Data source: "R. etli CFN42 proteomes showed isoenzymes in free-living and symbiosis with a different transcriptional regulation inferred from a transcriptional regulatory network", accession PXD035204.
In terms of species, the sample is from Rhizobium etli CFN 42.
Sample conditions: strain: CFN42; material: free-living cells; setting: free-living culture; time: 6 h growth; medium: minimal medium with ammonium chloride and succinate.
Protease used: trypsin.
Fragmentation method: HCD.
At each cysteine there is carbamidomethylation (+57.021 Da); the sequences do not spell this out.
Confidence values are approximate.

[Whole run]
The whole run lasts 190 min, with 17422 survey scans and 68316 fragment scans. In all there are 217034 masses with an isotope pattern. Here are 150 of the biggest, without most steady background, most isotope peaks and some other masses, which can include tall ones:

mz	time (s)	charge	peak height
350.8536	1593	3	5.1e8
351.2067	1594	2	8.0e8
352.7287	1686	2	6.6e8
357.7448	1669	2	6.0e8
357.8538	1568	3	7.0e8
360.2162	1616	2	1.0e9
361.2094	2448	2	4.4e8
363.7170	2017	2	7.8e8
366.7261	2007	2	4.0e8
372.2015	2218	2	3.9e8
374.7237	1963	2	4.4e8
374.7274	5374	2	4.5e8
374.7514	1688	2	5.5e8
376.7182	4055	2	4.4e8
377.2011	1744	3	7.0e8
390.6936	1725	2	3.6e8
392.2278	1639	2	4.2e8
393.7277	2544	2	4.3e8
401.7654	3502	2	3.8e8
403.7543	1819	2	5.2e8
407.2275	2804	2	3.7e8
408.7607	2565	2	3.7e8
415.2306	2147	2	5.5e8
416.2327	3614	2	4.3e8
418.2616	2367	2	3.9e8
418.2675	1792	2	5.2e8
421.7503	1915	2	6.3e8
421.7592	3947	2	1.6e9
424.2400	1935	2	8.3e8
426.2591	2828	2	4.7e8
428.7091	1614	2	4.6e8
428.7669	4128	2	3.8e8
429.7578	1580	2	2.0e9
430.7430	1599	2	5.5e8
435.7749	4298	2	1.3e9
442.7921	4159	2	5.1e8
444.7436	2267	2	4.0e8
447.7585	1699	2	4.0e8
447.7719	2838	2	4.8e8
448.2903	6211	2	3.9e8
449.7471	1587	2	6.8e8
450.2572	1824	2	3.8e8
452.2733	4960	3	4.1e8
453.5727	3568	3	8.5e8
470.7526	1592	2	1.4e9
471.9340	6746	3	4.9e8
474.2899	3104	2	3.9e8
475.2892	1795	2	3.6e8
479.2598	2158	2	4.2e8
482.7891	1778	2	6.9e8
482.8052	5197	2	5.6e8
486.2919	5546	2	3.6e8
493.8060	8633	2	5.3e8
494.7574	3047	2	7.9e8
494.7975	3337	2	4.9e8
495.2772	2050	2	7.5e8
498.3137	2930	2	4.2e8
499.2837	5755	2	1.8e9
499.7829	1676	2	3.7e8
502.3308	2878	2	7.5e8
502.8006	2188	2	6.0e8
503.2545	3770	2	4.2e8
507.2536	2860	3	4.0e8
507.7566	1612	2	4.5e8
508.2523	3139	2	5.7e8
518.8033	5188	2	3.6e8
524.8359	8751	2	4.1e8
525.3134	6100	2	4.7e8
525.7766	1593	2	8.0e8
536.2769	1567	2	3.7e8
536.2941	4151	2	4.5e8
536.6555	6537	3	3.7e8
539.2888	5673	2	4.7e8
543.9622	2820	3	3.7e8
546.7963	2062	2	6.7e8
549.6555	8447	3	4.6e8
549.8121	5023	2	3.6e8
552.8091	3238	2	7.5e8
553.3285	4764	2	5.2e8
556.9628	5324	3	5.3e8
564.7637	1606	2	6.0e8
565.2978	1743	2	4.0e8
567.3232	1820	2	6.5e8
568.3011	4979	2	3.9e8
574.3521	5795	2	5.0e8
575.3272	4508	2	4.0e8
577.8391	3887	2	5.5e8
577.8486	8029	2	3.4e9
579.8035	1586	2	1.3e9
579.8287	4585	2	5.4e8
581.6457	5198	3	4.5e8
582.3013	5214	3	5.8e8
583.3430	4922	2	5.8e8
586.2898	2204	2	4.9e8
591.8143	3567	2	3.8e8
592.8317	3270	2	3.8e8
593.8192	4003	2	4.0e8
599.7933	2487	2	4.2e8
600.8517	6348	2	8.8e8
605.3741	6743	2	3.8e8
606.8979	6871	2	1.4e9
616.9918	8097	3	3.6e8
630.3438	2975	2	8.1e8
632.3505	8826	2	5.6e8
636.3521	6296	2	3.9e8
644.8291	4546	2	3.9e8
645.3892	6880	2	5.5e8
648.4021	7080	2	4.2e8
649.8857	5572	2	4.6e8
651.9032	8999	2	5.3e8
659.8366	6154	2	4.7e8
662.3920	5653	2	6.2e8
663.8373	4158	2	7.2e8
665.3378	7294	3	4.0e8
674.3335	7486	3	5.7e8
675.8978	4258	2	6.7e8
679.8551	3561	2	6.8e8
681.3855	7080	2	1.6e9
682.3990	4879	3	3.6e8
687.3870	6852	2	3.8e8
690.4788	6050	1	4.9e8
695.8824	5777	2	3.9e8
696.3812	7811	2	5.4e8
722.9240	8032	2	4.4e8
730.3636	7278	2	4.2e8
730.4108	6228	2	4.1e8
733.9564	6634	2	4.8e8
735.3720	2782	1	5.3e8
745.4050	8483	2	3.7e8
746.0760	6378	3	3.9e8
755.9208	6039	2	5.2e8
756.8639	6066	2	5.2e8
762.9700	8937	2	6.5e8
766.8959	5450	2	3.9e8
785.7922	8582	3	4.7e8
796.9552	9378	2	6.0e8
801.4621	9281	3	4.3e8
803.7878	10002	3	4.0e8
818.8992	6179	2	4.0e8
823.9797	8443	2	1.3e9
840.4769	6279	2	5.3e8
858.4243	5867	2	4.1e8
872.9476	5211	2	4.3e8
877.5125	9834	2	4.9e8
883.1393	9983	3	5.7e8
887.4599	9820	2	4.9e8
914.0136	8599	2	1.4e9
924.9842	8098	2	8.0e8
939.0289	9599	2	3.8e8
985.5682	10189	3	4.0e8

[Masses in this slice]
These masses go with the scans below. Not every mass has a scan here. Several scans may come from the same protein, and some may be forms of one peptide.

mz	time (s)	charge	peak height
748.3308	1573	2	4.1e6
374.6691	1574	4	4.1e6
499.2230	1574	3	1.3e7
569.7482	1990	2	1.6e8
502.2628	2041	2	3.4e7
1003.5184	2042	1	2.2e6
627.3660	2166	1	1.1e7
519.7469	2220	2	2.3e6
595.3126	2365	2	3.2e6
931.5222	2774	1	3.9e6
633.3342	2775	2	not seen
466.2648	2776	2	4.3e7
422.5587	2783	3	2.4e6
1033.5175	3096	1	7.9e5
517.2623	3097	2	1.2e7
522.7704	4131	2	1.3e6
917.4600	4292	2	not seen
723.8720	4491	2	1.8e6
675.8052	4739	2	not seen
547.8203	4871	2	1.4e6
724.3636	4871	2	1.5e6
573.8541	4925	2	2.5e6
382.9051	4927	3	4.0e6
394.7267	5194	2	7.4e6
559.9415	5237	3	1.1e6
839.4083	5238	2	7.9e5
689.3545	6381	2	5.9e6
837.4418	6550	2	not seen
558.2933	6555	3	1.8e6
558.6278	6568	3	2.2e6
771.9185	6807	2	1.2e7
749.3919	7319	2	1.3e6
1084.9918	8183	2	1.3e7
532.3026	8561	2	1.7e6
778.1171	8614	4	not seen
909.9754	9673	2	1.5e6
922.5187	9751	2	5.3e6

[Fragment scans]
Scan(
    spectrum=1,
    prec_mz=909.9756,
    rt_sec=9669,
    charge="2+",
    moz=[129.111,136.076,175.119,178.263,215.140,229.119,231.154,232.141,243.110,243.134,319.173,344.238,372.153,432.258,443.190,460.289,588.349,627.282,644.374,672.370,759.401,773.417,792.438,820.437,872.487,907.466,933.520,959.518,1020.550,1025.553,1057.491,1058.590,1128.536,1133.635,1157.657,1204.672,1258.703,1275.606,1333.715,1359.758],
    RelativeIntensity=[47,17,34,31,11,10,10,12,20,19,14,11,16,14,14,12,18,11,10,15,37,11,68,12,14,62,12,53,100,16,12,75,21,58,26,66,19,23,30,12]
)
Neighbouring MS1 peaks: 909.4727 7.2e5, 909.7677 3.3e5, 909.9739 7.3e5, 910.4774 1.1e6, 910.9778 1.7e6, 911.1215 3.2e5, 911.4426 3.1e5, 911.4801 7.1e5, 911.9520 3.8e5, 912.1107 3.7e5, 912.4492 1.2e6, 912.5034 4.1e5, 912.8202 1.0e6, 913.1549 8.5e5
Peak labels: y(1) 175.12 | a(2) 215.14 | int(ID) 229.12 | y(2) 232.14 | int(NQ) 243.11 | b(2) 243.13 | y(3) 319.17 | int(ENQ) 372.15 | y(4) 432.26 | int(NQEA) 443.19 | y(6) 588.35 | y(8) 792.44 | y(9) 907.47 | y(10) 1020.55 | y(11) 1133.64 | y(12) 1204.67 | y(13) 1333.72
Rank 1: LENQEAIIDGFGVLSGR with an M+1 precursor 0.99
Protein: DNA primase (dnaG, Q2K615)

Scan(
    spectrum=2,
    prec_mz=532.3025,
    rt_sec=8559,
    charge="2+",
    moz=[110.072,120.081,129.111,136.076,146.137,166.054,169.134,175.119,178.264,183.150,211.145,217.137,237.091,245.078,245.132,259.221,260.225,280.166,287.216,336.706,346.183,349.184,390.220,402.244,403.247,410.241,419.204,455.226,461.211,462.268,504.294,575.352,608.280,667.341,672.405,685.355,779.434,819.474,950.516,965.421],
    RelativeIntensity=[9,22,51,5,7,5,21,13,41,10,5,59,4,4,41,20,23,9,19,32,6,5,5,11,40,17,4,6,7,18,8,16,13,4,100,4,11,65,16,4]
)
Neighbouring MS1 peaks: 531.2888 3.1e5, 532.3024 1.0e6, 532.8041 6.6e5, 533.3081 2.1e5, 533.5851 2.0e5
Peak labels: imm. F 120.08 | y(1) 175.12 | int(PI-CO) 183.15 | int(PI) 211.15 | a(2) 217.14 | b(2) 245.13 | y(6)^2 336.71 | y(3) 349.18 | y(7)^2 410.24 | y(4) 462.27 | y(5) 575.35 | y(6) 672.41 | y(7) 819.47 | y(8) 950.52
Rank 1: IMFPILSSR 0.99
Protein: DNA primase (dnaG, Q2K615)

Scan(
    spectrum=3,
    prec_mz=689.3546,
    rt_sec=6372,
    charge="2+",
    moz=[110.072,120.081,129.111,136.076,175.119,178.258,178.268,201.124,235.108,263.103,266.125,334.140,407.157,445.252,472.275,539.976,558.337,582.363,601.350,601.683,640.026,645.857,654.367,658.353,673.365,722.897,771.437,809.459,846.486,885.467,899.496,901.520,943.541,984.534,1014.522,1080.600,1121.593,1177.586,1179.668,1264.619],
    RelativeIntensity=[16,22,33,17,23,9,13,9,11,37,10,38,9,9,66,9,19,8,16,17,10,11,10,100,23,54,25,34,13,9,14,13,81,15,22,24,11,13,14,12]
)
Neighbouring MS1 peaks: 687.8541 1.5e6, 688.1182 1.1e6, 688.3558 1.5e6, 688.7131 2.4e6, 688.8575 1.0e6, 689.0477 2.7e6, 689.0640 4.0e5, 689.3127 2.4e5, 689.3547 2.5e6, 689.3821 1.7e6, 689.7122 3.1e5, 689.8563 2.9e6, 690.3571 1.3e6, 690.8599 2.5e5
Peak labels: imm. Y 136.08 | y(1) 175.12 | b(2) 201.12 | int(YDQ) 407.16 | y(6) 658.35 | y(7) 771.44 | y(8) 899.50 | y(9) 1014.52 | y(10) 1177.59 | y(11) 1264.62
Rank 1: ISYDQLPTAVDR 0.99
Protein: L-arabinose-binding periplasmic protein (RHE_CH03695, Q2K3Y6)

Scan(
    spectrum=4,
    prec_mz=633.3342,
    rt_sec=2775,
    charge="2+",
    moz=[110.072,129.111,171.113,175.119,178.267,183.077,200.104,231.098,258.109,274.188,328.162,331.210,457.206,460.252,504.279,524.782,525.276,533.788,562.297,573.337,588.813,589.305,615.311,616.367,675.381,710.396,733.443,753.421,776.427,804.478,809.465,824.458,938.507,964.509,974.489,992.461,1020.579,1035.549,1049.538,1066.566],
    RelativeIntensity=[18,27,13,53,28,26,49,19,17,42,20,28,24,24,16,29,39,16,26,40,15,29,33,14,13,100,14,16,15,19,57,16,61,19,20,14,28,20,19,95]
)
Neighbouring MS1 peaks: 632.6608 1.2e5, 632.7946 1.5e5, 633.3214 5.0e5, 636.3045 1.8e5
Peak labels: imm. H 110.07 | y(1) 175.12 | b(2)-NH3 183.08 | b(2) 200.10 | int(QE) 258.11 | y(2) 274.19 | b(3) 328.16 | y(3) 331.21 | b(4) 457.21 | y(4) 460.25 | y(9)-H2O^2 524.78 | y(9)-NH3^2 525.28 | y(9)^2 533.79 | y(5) 573.34 | y(10)-H2O^2 588.81 | y(10)-NH3^2 589.31 | y(6) 710.40 | y(7) 809.47 | y(8) 938.51 | y(9)-NH3 1049.54 | y(9) 1066.57
Rank 1: AQQEVHLEGVR 0.99
Protein: DNA primase (dnaG, Q2K615)

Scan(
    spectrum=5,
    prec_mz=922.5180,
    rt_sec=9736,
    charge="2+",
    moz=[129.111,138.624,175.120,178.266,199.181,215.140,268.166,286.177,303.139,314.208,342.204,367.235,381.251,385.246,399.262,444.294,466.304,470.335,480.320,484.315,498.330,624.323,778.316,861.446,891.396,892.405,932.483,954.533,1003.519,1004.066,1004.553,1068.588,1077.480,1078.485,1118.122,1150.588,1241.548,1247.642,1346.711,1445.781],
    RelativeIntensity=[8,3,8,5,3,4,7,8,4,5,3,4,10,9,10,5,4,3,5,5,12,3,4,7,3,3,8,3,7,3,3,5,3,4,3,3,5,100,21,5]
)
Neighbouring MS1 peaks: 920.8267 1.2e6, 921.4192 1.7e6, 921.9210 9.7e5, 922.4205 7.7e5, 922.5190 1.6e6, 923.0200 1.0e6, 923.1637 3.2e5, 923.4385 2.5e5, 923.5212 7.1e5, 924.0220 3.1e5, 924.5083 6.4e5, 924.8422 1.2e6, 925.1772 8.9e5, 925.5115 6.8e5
Peak labels: y(1) 175.12 | int(IT) 215.14 | b(3)-H2O 268.17 | b(3) 286.18 | int(TLV) 314.21 | b(4)-H2O 381.25 | b(4) 399.26 | y(4) 444.29 | a(5) 470.34 | b(5)-H2O 480.32 | b(5) 498.33 | y(13)^2 624.32 | y(9) 861.45 | y(10) 932.48 | y(11) 1003.52 | y(12) 1150.59 | y(13) 1247.64 | y(14) 1346.71 | y(15) 1445.78
Rank 1: AITLVVPFAAGGSTDVVAR 0.99
Protein: Hypothetical conserved protein (RHE_CH03508, Q2K4H2)

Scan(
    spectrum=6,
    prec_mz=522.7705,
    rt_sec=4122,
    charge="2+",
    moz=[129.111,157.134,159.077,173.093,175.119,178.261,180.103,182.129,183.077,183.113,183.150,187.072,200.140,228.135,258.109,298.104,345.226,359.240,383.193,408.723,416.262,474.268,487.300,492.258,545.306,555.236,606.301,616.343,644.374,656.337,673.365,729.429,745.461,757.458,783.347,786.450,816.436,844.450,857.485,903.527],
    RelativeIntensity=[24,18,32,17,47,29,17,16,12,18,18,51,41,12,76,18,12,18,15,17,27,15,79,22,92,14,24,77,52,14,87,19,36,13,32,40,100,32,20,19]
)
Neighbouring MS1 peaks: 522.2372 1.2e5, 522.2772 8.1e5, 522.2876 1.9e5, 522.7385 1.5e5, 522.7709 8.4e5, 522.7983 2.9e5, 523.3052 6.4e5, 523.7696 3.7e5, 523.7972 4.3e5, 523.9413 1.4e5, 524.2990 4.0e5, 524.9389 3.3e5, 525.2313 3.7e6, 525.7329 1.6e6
Peak labels: a(2) 173.09 | y(1) 175.12 | b(2)-H2O 183.08 | b(3)-H2O 298.10 | y(3) 345.23 | y(4) 416.26 | y(5) 487.30 | y(6) 616.34 | y(7) 729.43 | y(8) 844.45
Rank 1: EADLEAAVAR 0.99
Protein: Probable small-conductance mechanosensitive channel transmembrane protein (RHE_CH03487, Q2K4J3)

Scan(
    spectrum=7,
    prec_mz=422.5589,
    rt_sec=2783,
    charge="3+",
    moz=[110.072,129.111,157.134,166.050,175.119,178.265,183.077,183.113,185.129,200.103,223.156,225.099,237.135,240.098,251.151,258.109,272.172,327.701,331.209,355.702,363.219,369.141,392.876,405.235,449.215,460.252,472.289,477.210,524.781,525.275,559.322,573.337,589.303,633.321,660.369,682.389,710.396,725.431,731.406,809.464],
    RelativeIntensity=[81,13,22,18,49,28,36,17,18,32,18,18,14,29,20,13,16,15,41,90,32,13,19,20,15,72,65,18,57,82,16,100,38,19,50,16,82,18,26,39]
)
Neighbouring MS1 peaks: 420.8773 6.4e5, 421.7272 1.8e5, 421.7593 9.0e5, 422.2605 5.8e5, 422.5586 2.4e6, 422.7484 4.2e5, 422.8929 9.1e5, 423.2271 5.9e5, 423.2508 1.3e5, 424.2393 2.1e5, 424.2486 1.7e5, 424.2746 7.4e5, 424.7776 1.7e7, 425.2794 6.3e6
The same neutral mass as scan 4, at another charge and at about the same time. Shared peaks include that scan's b(2), y(1), y(3), y(4), y(5), y(6) and y(7).
Peak labels: imm. H 110.07 | y(1) 175.12 | b(2)-NH3 183.08 | b(2) 200.10 | int(HL-CO) 223.16 | int(VH) 237.14 | int(QE-H2O) 240.10 | int(HL) 251.15 | int(QE) 258.11 | y(3) 331.21 | y(6)^2 355.70 | y(7)^2 405.24 | y(4) 460.25 | y(9)-H2O^2 524.78 | y(9)-NH3^2 525.28 | y(5) 573.34 | y(10)-NH3^2 589.30 | y(6) 710.40 | y(7) 809.46
Rank 1: AQQEVHLEGVR 0.99
Protein: DNA primase (dnaG, Q2K615)

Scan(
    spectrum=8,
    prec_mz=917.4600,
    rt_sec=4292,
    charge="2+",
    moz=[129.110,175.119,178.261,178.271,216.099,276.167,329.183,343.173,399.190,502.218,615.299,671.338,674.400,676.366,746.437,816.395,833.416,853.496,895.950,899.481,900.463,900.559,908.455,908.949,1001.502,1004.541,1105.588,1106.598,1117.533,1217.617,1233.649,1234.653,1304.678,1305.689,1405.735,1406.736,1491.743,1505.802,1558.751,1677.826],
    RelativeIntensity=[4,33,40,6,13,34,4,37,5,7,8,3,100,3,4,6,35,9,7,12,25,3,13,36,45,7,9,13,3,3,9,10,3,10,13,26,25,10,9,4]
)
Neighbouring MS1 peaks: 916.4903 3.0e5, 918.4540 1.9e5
Peak labels: y(1) 175.12 | y(2) 276.17 | b(3) 343.17 | y(6) 676.37 | b(7)-NH3 816.40 | b(7) 833.42 | y(8) 900.46 | precursor-H2O^2 908.46 | precursor-NH3^2 908.95 | y(9) 1001.50 | y(13) 1491.74 | b(14) 1558.75 | y(15) 1677.83
Rank 1: RADYLVDTSHSIAETR 0.90
Protein: Dephospho-CoA kinase (coaE, Q2KE98)

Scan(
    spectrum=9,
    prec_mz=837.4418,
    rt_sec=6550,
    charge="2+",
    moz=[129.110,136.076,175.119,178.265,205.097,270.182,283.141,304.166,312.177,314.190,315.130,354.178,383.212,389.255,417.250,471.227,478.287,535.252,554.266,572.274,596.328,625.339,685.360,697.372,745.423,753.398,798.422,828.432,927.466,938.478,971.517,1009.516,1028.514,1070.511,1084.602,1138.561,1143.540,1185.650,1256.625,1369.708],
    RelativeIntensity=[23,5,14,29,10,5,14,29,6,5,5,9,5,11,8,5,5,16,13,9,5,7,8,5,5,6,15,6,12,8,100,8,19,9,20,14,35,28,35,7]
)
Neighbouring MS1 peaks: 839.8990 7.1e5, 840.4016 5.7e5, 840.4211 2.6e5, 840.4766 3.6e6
Peak labels: y(1) 175.12 | b(2) 205.10 | int(GVI) 270.18 | b(3) 304.17 | y(2) 312.18 | a(4) 389.26 | b(4) 417.25 | y(10)^2 572.27 | y(5) 596.33 | y(12)^2 685.36 | y(6) 697.37 | y(7) 798.42 | precursor-NH3^2 828.43 | y(8) 927.47 | y(9) 1028.51 | y(10) 1143.54 | y(11) 1256.63 | y(12) 1369.71
Rank 1: FGVILDTETTGLNHR with an M+1 precursor 0.99
Protein: Probable polymerase epsilon subunit protein (RHE_PE00402, Q2K144)

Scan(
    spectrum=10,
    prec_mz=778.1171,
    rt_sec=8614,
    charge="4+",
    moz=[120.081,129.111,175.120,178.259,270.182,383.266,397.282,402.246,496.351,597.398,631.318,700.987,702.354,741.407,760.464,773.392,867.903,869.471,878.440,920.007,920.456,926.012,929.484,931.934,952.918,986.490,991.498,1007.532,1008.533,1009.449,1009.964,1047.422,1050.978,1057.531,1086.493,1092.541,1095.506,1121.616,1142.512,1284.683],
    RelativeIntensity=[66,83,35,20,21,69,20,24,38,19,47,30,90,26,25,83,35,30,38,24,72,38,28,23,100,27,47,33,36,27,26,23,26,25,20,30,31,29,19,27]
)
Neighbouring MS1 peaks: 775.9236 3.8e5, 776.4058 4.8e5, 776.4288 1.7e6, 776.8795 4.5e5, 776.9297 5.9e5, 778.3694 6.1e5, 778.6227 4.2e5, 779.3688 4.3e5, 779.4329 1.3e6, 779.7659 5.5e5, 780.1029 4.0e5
Peak labels: imm. F 120.08 | y(1) 175.12 | y(3) 402.25 | y(5) 631.32 | y(6) 702.35 | y(7) 773.39 | y(8) 920.46 | b(17)^2 952.92 | y(9) 991.50 | b(9) 1047.42 | b(19)-H2O^2 1050.98 | b(20)-H2O^2 1086.49 | y(10) 1092.54 | b(20)^2 1095.51
Rank 1: MNHSLFDSDVPHPEPSNLTAFAANDLNR 0.90
Protein: NAD(+) diphosphatase (RHE_CH00128, Q2KDY3)

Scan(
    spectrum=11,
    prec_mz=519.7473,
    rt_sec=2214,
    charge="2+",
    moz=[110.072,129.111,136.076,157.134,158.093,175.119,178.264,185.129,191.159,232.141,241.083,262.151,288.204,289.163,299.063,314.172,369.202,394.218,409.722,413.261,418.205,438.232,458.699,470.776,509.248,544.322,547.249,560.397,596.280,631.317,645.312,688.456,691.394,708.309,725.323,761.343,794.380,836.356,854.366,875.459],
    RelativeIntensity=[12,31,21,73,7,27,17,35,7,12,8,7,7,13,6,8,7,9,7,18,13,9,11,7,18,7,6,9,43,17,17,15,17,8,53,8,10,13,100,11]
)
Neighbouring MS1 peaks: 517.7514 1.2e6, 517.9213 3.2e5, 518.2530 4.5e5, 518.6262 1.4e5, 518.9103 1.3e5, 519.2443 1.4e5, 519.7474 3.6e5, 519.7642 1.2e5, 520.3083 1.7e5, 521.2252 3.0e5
Peak labels: imm. Y 136.08 | a(2) 157.13 | y(1)-NH3 158.09 | y(1) 175.12 | b(2) 185.13 | b(3) 314.17 | y(4) 509.25 | y(5) 596.28 | y(6) 725.32 | y(7)-H2O 836.36 | y(7) 854.37
Rank 1: ALEESGNYR 0.99
Protein: Probable polymerase epsilon subunit protein (RHE_PE00402, Q2K144)

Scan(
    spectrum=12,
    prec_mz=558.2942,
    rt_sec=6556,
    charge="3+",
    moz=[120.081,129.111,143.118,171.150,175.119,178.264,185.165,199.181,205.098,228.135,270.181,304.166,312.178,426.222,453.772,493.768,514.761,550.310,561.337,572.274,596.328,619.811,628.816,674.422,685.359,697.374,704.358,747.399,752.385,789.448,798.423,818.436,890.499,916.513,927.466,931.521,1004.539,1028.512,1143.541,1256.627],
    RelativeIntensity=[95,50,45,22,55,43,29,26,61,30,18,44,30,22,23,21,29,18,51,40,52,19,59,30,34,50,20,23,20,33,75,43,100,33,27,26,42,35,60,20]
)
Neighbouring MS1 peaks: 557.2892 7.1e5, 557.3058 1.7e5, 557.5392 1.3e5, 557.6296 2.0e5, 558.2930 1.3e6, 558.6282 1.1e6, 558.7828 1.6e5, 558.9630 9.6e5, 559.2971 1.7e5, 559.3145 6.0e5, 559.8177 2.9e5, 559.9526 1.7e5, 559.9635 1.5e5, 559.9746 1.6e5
Peak labels: imm. F 120.08 | y(1) 175.12 | b(2) 205.10 | int(LN) 228.14 | int(GVI) 270.18 | b(3) 304.17 | y(2) 312.18 | y(3) 426.22 | y(9)^2 514.76 | y(10)^2 572.27 | y(5) 596.33 | y(11)-H2O^2 619.81 | y(11)^2 628.82 | y(12)^2 685.36 | y(6) 697.37 | y(7) 798.42 | y(8) 927.47 | y(9) 1028.51 | y(10) 1143.54 | y(11) 1256.63
Rank 1: FGVILDTETTGLNHR 0.99
Protein: Probable polymerase epsilon subunit protein (RHE_PE00402, Q2K144)

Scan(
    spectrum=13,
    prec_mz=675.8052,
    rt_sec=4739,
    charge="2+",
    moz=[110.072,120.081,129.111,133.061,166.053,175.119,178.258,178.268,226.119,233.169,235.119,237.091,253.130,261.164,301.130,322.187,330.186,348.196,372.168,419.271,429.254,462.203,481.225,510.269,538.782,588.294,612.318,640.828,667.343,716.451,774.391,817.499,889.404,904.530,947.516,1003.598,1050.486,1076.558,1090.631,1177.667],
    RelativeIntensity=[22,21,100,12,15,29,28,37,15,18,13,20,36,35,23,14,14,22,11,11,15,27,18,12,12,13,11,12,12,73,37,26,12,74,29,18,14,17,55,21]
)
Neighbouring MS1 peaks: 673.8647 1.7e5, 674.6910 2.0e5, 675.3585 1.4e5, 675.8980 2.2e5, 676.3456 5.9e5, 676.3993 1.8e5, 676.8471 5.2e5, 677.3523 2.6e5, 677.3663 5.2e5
Peak labels: imm. H 110.07 | y(2)-H2O 235.12 | y(2) 253.13 | b(2) 301.13 | b(3) 372.17 | y(4) 481.23 | y(9) 1050.49
Rank 1: YHASQPWPMPH 0.55; else something unlisted 0.45
Protein: NAD(+) diphosphatase (RHE_CH00128, Q2KDY3), if the peptide is right

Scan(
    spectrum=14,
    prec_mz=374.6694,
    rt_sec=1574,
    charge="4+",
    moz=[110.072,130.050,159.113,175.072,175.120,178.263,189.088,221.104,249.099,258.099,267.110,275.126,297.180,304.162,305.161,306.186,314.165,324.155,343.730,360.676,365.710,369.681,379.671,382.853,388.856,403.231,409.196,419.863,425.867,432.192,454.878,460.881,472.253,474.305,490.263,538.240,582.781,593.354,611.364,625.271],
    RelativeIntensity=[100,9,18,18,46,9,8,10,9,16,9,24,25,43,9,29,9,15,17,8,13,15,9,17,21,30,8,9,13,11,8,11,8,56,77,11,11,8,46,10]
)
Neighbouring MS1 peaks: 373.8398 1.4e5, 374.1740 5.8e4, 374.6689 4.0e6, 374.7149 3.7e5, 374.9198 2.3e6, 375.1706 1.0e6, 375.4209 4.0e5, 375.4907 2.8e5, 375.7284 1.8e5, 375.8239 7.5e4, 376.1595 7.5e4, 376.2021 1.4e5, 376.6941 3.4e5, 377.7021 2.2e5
Peak labels: imm. H 110.07 | a(2) 175.07 | y(1) 175.12 | int(EH-H2O) 249.10 | int(EH) 267.11 | y(2) 304.16 | y(5)-H2O^2 305.16 | y(5)^2 314.17 | y(10)^4 324.16 | y(6)-H2O^2 369.68 | y(9)^3 388.86 | y(3) 403.23 | int(HRD) 409.20 | y(11)^3 460.88 | y(4)-H2O 472.25 | y(4) 490.26 | int(EHRD) 538.24 | y(9)^2 582.78 | b(5) 625.27
Rank 1: DSEHRDEHSVER 0.99
Protein: NAD(+) diphosphatase (RHE_CH00128, Q2KDY3)

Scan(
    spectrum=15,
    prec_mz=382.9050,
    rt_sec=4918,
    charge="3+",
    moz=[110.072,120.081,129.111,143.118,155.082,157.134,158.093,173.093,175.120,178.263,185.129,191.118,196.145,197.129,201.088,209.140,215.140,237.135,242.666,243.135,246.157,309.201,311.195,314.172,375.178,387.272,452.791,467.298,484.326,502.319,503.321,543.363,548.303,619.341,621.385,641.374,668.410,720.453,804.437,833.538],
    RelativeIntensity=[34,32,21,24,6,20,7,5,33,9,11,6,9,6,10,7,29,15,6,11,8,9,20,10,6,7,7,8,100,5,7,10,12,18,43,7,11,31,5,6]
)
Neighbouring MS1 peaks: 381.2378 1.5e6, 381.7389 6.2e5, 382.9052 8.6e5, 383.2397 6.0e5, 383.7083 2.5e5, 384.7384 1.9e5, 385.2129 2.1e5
Peak labels: imm. H 110.07 | int(AI-CO) 157.13 | y(1)-NH3 158.09 | int(EA-CO) 173.09 | y(1) 175.12 | int(AI) 185.13 | int(EA) 201.09 | int(VH-CO) 209.14 | a(2) 215.14 | int(VH) 237.14 | y(4)^2 242.67 | b(2) 243.14 | y(5)^2 311.20 | b(3) 314.17 | y(3) 387.27 | y(8)^2 452.79 | y(4)-NH3 467.30 | y(4) 484.33 | y(5) 621.39 | y(6) 720.45 | y(7) 833.54
Rank 1: LEAIVHPLVR 0.99
Protein: Dephospho-CoA kinase (coaE, Q2KE98)

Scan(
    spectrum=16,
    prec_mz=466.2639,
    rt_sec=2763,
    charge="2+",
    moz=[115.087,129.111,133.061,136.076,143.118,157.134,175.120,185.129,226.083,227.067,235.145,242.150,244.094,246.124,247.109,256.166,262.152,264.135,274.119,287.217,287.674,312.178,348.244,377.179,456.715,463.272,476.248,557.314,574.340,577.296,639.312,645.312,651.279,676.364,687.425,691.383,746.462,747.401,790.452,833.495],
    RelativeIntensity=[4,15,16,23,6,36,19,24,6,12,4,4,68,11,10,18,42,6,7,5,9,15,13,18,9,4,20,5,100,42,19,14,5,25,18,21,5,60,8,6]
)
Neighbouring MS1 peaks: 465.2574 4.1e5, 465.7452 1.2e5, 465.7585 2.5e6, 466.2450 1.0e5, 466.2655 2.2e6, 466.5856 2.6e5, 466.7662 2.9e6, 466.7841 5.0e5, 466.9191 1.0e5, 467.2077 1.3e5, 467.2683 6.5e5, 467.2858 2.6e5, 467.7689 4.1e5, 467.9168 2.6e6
Peak labels: a(2) 157.13 | y(1) 175.12 | b(2) 185.13 | b(3) 256.17 | y(4) 476.25 | y(5) 577.30 | y(6) 676.36 | y(7) 747.40
Rank 1: ALAVTTAER 0.99
Protein: Hypothetical conserved protein (RHE_CH03508, Q2K4H2)

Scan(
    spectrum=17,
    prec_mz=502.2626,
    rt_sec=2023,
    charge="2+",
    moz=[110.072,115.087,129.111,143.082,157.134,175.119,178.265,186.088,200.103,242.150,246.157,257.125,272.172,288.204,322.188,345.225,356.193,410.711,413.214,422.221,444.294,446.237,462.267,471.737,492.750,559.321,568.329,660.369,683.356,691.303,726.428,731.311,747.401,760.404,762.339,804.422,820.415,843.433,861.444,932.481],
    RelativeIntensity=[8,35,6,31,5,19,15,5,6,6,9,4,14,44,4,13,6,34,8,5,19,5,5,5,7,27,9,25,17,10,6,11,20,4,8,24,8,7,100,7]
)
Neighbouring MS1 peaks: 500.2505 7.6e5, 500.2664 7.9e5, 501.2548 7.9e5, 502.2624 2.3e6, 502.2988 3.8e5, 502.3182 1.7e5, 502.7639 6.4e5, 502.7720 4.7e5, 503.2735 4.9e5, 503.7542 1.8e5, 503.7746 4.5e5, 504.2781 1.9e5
Against scan 5, the neutral mass is about 840.51 Da lighter. The peaks in common include that scan's y(1), y(4), y(9) and y(10).
Peak labels: a(2) 115.09 | b(2) 143.08 | y(1) 175.12 | int(AGG) 186.09 | b(3) 200.10 | y(2) 246.16 | b(4) 257.13 | y(3) 345.23 | y(9)-H2O^2 422.22 | y(4) 444.29 | y(5) 559.32 | y(6) 660.37 | y(7) 747.40 | y(8) 804.42 | y(9)-H2O 843.43 | y(9) 861.44 | y(10) 932.48
Rank 1: AAGGSTDVVAR 0.99
Protein: Hypothetical conserved protein (RHE_CH03508, Q2K4H2)

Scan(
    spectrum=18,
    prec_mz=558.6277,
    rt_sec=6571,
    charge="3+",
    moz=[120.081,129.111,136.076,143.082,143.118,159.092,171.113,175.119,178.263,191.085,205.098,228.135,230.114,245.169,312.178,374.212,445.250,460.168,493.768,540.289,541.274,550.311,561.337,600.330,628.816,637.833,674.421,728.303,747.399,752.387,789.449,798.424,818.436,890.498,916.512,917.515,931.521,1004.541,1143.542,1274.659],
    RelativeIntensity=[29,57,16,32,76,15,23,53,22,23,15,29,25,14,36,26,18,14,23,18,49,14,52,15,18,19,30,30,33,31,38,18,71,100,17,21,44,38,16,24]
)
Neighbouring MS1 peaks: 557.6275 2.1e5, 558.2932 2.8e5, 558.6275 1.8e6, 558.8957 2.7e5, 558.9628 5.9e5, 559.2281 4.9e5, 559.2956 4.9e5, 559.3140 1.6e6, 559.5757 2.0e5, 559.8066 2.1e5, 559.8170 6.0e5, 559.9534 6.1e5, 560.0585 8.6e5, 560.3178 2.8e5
Peak labels: imm. F 120.08 | y(1) 175.12 | b(2) 205.10 | y(2) 312.18 | y(11)^2 628.82 | y(7) 798.42 | y(10) 1143.54
Rank 1: FGVILDTETTGLNHR with an M+1 precursor 0.90
Protein: Probable polymerase epsilon subunit protein (RHE_PE00402, Q2K144)

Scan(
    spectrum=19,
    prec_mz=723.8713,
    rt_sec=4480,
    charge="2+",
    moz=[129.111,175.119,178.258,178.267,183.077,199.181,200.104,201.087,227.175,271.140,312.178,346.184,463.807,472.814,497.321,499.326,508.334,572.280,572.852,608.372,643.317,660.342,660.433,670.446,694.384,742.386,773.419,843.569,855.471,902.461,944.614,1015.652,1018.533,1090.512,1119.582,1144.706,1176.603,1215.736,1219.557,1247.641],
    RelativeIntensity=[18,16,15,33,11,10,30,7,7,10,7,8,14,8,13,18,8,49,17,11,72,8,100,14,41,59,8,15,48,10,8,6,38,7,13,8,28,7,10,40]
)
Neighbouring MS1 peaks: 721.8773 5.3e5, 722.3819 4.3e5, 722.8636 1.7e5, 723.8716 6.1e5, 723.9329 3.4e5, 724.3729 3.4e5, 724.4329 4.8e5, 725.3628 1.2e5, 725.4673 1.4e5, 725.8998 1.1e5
Peak labels: y(1) 175.12 | b(2)-NH3 183.08 | b(2) 200.10 | b(3) 271.14 | y(3) 346.18 | y(5) 572.28 | y(6) 643.32 | y(7) 742.39 | y(8) 855.47 | y(9) 1018.53 | y(10) 1119.58 | y(11) 1176.60 | y(12) 1247.64
Rank 1: AQAGTYLVAPENGR 0.99
Protein: Metalloprotease inhibitor (Transcriptional regulator) protein (RHE_CH01654, Q2K9N4)

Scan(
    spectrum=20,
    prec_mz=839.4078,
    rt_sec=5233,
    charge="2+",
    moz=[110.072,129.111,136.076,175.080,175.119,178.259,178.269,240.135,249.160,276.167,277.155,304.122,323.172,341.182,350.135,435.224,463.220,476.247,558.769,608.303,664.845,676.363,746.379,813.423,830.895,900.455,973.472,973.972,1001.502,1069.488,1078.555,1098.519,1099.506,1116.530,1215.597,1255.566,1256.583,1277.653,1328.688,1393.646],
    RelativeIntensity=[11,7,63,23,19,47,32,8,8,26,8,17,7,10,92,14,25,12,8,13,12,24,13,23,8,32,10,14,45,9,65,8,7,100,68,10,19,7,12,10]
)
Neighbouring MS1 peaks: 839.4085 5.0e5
Compared with scan 8, this peptide measures about 156.10 Da lighter. Shared peaks include scan 8's y(1), y(2), y(6), y(8) and y(9).
Peak labels: imm. H 110.07 | imm. Y 136.08 | y(1) 175.12 | int(YL-CO) 249.16 | y(2) 276.17 | int(YL) 277.16 | b(3) 350.14 | a(4) 435.22 | b(4) 463.22 | y(4) 476.25 | y(10)^2 558.77 | y(11)^2 608.30 | y(12)^2 664.85 | y(6) 676.36 | y(13)^2 746.38 | y(7) 813.42 | precursor-NH3^2 830.90 | y(8) 900.46 | y(9) 1001.50 | y(10)-H2O 1098.52 | y(10)-NH3 1099.51 | y(10) 1116.53 | y(11) 1215.60 | y(12) 1328.69
Rank 1: ADYLVDTSHSIAETR 0.99
Protein: Dephospho-CoA kinase (coaE, Q2KE98)

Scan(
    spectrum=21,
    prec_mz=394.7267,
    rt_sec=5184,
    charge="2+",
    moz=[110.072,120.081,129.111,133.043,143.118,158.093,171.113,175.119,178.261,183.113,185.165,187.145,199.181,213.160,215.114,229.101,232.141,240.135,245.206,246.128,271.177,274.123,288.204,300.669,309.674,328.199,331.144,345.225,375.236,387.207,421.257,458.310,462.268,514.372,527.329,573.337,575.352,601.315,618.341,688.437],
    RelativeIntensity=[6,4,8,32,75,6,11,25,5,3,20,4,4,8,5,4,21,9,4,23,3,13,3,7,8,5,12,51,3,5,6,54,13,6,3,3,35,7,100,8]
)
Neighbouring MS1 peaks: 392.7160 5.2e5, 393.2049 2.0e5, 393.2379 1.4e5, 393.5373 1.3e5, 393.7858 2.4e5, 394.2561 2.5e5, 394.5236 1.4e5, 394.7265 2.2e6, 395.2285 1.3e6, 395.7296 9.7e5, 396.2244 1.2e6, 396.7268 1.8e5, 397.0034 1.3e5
Peak labels: imm. C(cam) 133.04 | a(2) 143.12 | y(1)-NH3 158.09 | b(2) 171.11 | y(1) 175.12 | y(2)-NH3 215.11 | y(2) 232.14 | int(LC-CO) 246.13 | int(LC) 274.12 | y(5)^2 309.67 | y(3)-NH3 328.20 | b(3) 331.14 | y(3) 345.23 | int(LCL) 387.21 | y(4) 458.31 | y(5)-NH3 601.32 | y(5) 618.34
Rank 1: GLCLLGR 0.99
Protein: NAD(+) diphosphatase (RHE_CH00128, Q2KDY3)

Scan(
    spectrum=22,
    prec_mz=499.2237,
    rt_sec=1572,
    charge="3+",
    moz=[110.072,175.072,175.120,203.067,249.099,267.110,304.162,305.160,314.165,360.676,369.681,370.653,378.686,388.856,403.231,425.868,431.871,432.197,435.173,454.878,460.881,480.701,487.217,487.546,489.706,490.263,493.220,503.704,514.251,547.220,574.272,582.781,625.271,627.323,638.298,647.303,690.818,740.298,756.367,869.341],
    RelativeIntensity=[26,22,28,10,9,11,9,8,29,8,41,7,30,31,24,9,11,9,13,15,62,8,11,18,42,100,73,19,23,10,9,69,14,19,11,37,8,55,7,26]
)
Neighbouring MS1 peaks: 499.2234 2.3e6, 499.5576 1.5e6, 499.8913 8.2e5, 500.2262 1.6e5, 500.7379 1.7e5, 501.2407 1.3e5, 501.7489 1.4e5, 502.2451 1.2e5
The same neutral mass as scan 14, at another charge and at about the same time. Recurring here: that scan's y(1), y(2), y(3), y(4), y(5)^2, y(9)^2, y(9)^3 and y(11)^3.
Peak labels: imm. H 110.07 | a(2) 175.07 | y(1) 175.12 | b(2) 203.07 | int(EH-H2O) 249.10 | int(EH) 267.11 | y(2) 304.16 | y(5)-H2O^2 305.16 | y(5)^2 314.17 | y(6)-H2O^2 369.68 | b(6)^2 370.65 | y(6)^2 378.69 | y(9)^3 388.86 | y(3) 403.23 | y(10)^3 431.87 | b(7)^2 435.17 | y(11)^3 460.88 | y(4) 490.26 | precursor-H2O^3 493.22 | b(8)^2 503.70 | y(8)^2 514.25 | b(9)^2 547.22 | y(9)-NH3^2 574.27 | y(9)^2 582.78 | b(5) 625.27 | y(5) 627.32 | y(10)-H2O^2 638.30 | y(10)^2 647.30 | y(11)^2 690.82 | b(6) 740.30 | y(6) 756.37 | b(7) 869.34
Rank 1: DSEHRDEHSVER 0.99
Protein: NAD(+) diphosphatase (RHE_CH00128, Q2KDY3)

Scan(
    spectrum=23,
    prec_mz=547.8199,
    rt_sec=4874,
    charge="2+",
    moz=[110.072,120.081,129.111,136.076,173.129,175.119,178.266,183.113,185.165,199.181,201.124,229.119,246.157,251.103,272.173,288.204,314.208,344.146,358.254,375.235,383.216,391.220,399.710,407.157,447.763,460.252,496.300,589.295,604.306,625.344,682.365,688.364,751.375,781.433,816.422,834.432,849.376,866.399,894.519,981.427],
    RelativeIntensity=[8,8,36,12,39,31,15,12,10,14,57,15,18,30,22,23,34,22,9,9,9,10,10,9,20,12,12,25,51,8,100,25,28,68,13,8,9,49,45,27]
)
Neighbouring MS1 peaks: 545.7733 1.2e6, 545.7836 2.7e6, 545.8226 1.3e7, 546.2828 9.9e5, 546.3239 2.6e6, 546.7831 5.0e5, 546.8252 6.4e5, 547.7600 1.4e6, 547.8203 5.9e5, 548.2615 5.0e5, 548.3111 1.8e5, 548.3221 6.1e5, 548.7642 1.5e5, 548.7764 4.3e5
Peak labels: imm. H 110.07 | a(2) 173.13 | y(1) 175.12 | b(2)-H2O 183.11 | b(2) 201.12 | b(3) 314.21 | y(3) 383.22 | y(7)^2 391.22 | y(8)^2 447.76 | y(4) 496.30 | y(5) 625.34 | y(6) 682.37 | y(7) 781.43 | y(8) 894.52
Rank 1: SLLVGELAHR 0.99
Protein: histidine kinase (RHE_PF00079, Q2JZL4)

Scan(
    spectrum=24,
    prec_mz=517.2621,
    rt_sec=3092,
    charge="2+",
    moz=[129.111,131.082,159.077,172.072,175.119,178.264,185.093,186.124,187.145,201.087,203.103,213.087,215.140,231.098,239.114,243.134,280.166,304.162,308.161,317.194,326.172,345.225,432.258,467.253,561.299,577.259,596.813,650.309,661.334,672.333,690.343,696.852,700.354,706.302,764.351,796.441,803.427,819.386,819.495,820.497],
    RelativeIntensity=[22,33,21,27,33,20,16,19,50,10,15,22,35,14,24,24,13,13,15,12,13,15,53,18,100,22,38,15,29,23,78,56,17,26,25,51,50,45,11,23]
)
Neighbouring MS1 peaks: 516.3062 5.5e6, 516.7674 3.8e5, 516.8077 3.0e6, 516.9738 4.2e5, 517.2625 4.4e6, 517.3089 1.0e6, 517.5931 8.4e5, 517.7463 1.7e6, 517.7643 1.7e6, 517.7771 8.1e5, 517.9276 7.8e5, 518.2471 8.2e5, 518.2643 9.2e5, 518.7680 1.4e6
Peak labels: y(1) 175.12 | a(2) 203.10 | b(2)-H2O 213.09 | b(2) 231.10 | b(3)-H2O 326.17 | y(3) 345.23 | y(4) 432.26 | y(5) 561.30 | y(6)-H2O 672.33 | y(6) 690.34 | y(7) 803.43
Rank 1: ETLEESGIR 0.99
Protein: NAD(+) diphosphatase (RHE_CH00128, Q2KDY3)

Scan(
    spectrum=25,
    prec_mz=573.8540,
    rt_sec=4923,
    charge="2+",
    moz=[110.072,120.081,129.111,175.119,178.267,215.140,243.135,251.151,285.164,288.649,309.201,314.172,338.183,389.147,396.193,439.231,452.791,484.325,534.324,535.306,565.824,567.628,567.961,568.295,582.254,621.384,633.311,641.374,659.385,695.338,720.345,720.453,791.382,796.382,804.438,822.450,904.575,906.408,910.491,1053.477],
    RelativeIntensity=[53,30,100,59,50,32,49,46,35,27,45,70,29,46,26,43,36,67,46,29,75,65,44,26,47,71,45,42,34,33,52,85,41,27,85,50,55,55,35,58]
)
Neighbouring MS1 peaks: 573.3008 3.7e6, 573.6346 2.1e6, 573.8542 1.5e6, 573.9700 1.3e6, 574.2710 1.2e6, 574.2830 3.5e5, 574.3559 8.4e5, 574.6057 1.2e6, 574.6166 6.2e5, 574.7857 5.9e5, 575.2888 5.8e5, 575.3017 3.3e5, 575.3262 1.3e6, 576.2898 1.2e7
Same neutral mass as scan 15, at another charge and at about the same time. The peaks in common include scan 15's b(2), b(3), y(1), y(4), y(5), y(6) and y(8)^2.
Peak labels: imm. H 110.07 | y(1) 175.12 | a(2) 215.14 | b(2) 243.14 | b(3) 314.17 | y(8)^2 452.79 | y(4) 484.33 | y(5) 621.38 | y(6) 720.45 | y(8) 904.58
Rank 1: LEAIVHPLVR 0.99
Protein: Dephospho-CoA kinase (coaE, Q2KE98)

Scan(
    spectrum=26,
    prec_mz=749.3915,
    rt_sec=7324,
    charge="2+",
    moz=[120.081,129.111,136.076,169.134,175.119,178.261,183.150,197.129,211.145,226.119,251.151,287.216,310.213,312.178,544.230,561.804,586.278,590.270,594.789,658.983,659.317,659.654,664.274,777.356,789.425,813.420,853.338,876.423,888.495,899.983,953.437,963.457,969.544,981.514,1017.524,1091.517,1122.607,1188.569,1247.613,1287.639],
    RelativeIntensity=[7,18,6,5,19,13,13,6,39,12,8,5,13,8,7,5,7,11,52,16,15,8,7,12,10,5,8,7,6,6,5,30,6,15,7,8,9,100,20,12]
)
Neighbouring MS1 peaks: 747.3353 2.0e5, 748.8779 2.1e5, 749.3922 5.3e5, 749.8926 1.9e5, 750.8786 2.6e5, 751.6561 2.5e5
Peak labels: int(PV-CO) 169.13 | y(1) 175.12 | a(2) 183.15 | int(PV) 197.13 | b(2) 211.15 | int(PQ) 226.12 | b(3) 310.21 | y(10)-NH3^2 586.28 | y(10)^2 594.79 | y(5) 664.27 | y(6) 777.36 | y(7) 876.42 | y(8) 963.46 | y(9) 1091.52 | y(10) 1188.57 | y(11) 1287.64
Rank 1: LPVPQSVLECAER 0.99
Protein: ADP-ribose pyrophosphatase protein, mutT/nudiX family (RHE_CH01407, Q2KAC6)

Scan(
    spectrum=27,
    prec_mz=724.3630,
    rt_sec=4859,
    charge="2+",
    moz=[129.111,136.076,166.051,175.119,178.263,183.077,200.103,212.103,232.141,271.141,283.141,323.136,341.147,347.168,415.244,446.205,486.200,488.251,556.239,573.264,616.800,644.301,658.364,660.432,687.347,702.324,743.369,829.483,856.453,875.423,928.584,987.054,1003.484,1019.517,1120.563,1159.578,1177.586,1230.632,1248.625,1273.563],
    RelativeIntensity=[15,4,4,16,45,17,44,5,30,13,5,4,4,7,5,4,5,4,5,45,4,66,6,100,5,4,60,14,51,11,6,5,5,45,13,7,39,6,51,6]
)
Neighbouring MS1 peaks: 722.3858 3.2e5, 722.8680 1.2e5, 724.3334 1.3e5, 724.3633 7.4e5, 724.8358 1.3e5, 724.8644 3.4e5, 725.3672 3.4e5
Compared with scan 19, the neutral mass is about 0.98 Da heavier. Shared peaks include that scan's b(2), b(3) and y(1). Shifted by that mass: scan 19's y(3) to 347.17, y(5) to 573.26, y(6) to 644.30, y(7) to 743.37, y(8) to 856.45.
Peak labels: imm. Y 136.08 | y(1) 175.12 | b(2)-NH3 183.08 | b(2) 200.10 | y(2) 232.14 | b(3) 271.14 | y(3) 347.17 | y(5)-NH3 556.24 | y(5) 573.26 | y(6) 644.30 | b(7)-H2O 687.35 | y(7) 743.37 | y(8) 856.45 | y(9) 1019.52 | y(10) 1120.56 | y(11)-H2O 1159.58 | y(11) 1177.59 | y(12) 1248.63
Rank 1: AQAGTYLVAPEN(deam)GR 0.98
Protein: Metalloprotease inhibitor (Transcriptional regulator) protein (RHE_CH01654, Q2K9N4)

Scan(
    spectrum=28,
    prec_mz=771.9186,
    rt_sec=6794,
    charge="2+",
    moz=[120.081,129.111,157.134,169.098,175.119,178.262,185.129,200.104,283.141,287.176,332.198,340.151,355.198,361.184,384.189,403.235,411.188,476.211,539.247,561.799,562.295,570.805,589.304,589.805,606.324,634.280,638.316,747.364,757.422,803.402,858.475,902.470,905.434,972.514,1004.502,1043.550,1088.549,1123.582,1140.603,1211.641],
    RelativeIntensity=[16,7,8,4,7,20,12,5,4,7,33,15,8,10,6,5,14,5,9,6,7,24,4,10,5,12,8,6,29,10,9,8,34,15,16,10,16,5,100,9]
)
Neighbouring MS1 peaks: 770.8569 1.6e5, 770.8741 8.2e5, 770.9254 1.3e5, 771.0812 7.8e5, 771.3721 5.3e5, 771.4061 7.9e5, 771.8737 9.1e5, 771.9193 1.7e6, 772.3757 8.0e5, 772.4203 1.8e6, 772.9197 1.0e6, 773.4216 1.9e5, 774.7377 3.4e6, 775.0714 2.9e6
Peak labels: imm. F 120.08 | a(2) 157.13 | int(AP) 169.10 | y(1) 175.12 | b(2) 185.13 | int(PAN) 283.14 | b(3) 332.20 | int(PANT) 384.19 | b(4) 403.24 | y(11)-H2O^2 561.80 | y(11)-NH3^2 562.30 | y(11)^2 570.81 | y(12)^2 606.32 | y(7) 757.42 | y(8) 858.48 | y(9) 972.51 | y(10) 1043.55 | y(11)-NH3 1123.58 | y(11) 1140.60 | y(12) 1211.64
Rank 1: ALFAPANTPSEVVAR 0.99
Protein: Hypothetical conserved protein (RHE_CH03508, Q2K4H2)

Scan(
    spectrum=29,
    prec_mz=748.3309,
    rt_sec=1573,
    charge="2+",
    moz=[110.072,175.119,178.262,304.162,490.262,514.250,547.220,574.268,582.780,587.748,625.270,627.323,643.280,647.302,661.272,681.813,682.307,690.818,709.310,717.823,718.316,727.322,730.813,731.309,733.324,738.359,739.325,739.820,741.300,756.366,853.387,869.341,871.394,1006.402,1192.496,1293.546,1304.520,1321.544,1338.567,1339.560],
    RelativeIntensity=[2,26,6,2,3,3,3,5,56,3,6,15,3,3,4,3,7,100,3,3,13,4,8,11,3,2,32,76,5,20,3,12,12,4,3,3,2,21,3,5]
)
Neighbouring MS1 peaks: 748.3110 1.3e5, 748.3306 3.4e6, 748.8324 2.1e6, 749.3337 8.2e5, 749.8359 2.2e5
The same neutral mass as scan 14, in a different charge state and at about the same time. Recurring here: that scan's b(5), y(1), y(2), y(4) and y(9)^2.
Peak labels: imm. H 110.07 | y(1) 175.12 | y(2) 304.16 | y(4) 490.26 | y(8)^2 514.25 | b(9)^2 547.22 | y(9)-NH3^2 574.27 | y(9)^2 582.78 | b(10)-H2O^2 587.75 | b(5) 625.27 | y(5) 627.32 | y(10)^2 647.30 | b(11)^2 661.27 | y(11)-H2O^2 681.81 | y(11)-NH3^2 682.31 | y(11)^2 690.82 | y(6)-H2O 738.36 | precursor-H2O^2 739.33 | precursor-NH3^2 739.82 | y(6) 756.37 | y(7)-H2O 853.39 | b(7) 869.34 | y(7) 871.39 | b(8) 1006.40 | b(10) 1192.50 | a(11) 1293.55 | b(11)-NH3 1304.52 | b(11) 1321.54
Rank 1: DSEHRDEHSVER 0.99
Protein: NAD(+) diphosphatase (RHE_CH00128, Q2KDY3)

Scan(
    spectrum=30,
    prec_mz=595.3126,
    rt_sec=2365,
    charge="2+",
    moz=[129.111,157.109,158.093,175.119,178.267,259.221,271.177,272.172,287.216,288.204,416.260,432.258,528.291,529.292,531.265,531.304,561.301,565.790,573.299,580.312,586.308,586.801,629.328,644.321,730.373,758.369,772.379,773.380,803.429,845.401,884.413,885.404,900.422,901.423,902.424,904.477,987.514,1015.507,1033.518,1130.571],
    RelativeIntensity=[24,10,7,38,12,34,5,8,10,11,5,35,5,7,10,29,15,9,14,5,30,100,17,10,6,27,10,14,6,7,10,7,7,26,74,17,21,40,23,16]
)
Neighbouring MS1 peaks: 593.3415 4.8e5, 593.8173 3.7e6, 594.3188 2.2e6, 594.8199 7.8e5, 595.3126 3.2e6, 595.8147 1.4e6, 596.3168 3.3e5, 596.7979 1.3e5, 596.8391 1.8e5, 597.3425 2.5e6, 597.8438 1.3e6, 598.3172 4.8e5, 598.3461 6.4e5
Relative to scan 24, the neutral mass is about 156.10 Da heavier. Recurring here: scan 24's y(1), y(4), y(5) and y(7).
Peak labels: y(1)-H2O 157.11 | y(1)-NH3 158.09 | y(1) 175.12 | y(2)-NH3 271.18 | y(2) 288.20 | y(4) 432.26 | y(5) 561.30 | precursor-H2O^2 586.31 | precursor-NH3^2 586.80 | b(5) 629.33 | a(6) 730.37 | b(6) 758.37 | y(7) 803.43 | b(7) 845.40 | b(8)-H2O 884.41 | b(8)-NH3 885.40 | b(8) 902.42 | y(8) 904.48 | a(9) 987.51 | b(9) 1015.51 | y(9) 1033.52
Rank 1: RETLEESGIR 0.99
Protein: NAD(+) diphosphatase (RHE_CH00128, Q2KDY3)

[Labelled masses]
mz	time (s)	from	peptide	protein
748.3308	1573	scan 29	DSEHRDEHSVER	NAD(+) diphosphatase (Q2KDY3)
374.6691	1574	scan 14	DSEHRDEHSVER	NAD(+) diphosphatase (Q2KDY3)
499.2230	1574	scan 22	DSEHRDEHSVER	NAD(+) diphosphatase (Q2KDY3)
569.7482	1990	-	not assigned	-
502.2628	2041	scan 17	AAGGSTDVVAR	Hypothetical conserved protein (Q2K4H2)
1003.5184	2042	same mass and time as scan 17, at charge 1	AAGGSTDVVAR	Hypothetical conserved protein (Q2K4H2)
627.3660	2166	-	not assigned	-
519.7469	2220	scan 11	ALEESGNYR	Probable polymerase epsilon subunit protein (Q2K144)
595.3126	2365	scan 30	RETLEESGIR	NAD(+) diphosphatase (Q2KDY3)
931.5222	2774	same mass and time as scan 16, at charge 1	ALAVTTAER	Hypothetical conserved protein (Q2K4H2)
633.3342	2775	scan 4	AQQEVHLEGVR	dnaG
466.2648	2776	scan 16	ALAVTTAER	Hypothetical conserved protein (Q2K4H2)
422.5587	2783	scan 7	AQQEVHLEGVR	dnaG
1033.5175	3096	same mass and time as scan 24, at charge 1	ETLEESGIR	NAD(+) diphosphatase (Q2KDY3)
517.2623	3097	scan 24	ETLEESGIR	NAD(+) diphosphatase (Q2KDY3)
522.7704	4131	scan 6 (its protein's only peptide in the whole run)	EADLEAAVAR	Probable small-conductance mechanosensitive channel transmembrane protein (Q2K4J3) (rests on one peptide)
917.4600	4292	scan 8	RADYLVDTSHSIAETR	coaE
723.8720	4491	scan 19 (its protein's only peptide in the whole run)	AQAGTYLVAPENGR	Metalloprotease inhibitor (Transcriptional regulator) protein (Q2K9N4) (rests on one peptide)
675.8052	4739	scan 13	YHASQPWPMPH (uncertain)	NAD(+) diphosphatase (Q2KDY3), if the peptide is right
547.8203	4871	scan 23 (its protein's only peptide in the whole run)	SLLVGELAHR	histidine kinase (Q2JZL4) (rests on one peptide)
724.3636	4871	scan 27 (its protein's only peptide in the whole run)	AQAGTYLVAPEN(deam)GR	Metalloprotease inhibitor (Transcriptional regulator) protein (Q2K9N4) (rests on one peptide)
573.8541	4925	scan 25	LEAIVHPLVR	coaE
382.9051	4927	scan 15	LEAIVHPLVR	coaE
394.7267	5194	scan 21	GLCLLGR	NAD(+) diphosphatase (Q2KDY3)
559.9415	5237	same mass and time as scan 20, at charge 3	ADYLVDTSHSIAETR	coaE
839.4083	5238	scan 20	ADYLVDTSHSIAETR	coaE
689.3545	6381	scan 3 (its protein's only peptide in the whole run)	ISYDQLPTAVDR	L-arabinose-binding periplasmic protein (Q2K3Y6) (rests on one peptide)
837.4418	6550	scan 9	FGVILDTETTGLNHR with an M+1 precursor	Probable polymerase epsilon subunit protein (Q2K144)
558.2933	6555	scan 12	FGVILDTETTGLNHR	Probable polymerase epsilon subunit protein (Q2K144)
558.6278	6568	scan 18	FGVILDTETTGLNHR with an M+1 precursor	Probable polymerase epsilon subunit protein (Q2K144)
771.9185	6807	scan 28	ALFAPANTPSEVVAR	Hypothetical conserved protein (Q2K4H2)
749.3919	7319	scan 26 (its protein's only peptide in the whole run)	LPVPQSVLECAER	ADP-ribose pyrophosphatase protein, mutT/nudiX family (Q2KAC6) (rests on one peptide)
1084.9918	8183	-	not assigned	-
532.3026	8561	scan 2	IMFPILSSR	dnaG
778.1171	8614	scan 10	MNHSLFDSDVPHPEPSNLTAFAANDLNR	NAD(+) diphosphatase (Q2KDY3)
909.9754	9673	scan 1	LENQEAIIDGFGVLSGR with an M+1 precursor	dnaG
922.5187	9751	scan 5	AITLVVPFAAGGSTDVVAR	Hypothetical conserved protein (Q2K4H2)

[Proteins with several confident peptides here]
- Scans 1, 2, 4 and 7: 3 peptides of DNA primase (dnaG, Q2K615). These scans cover residues 205-213 and 631-658 of its 665 residues.
- Scans 5, 16, 17 and 28: 4 peptides of Hypothetical conserved protein (RHE_CH03508, Q2K4H2). These scans cover residues 37-55, 227-235 and 260-274 of its 330 residues.
- Scans 8, 15, 20 and 25: 3 peptides of Dephospho-CoA kinase (coaE, Q2KE98). These scans cover residues 79-88 and 166-181 of its 203 residues.
- Scans 9, 11, 12 and 18: 2 peptides of Probable polymerase epsilon subunit protein (RHE_PE00402, Q2K144). These scans cover residues 44-52 and 73-87 of its 326 residues.
- Scans 10, 14, 21, 22, 24, 29 and 30: 5 peptides of NAD(+) diphosphatase (RHE_CH00128, Q2KDY3). These scans cover residues 1-40, 194-200 and 228-237 of its 319 residues. Scan 13 may belong here too.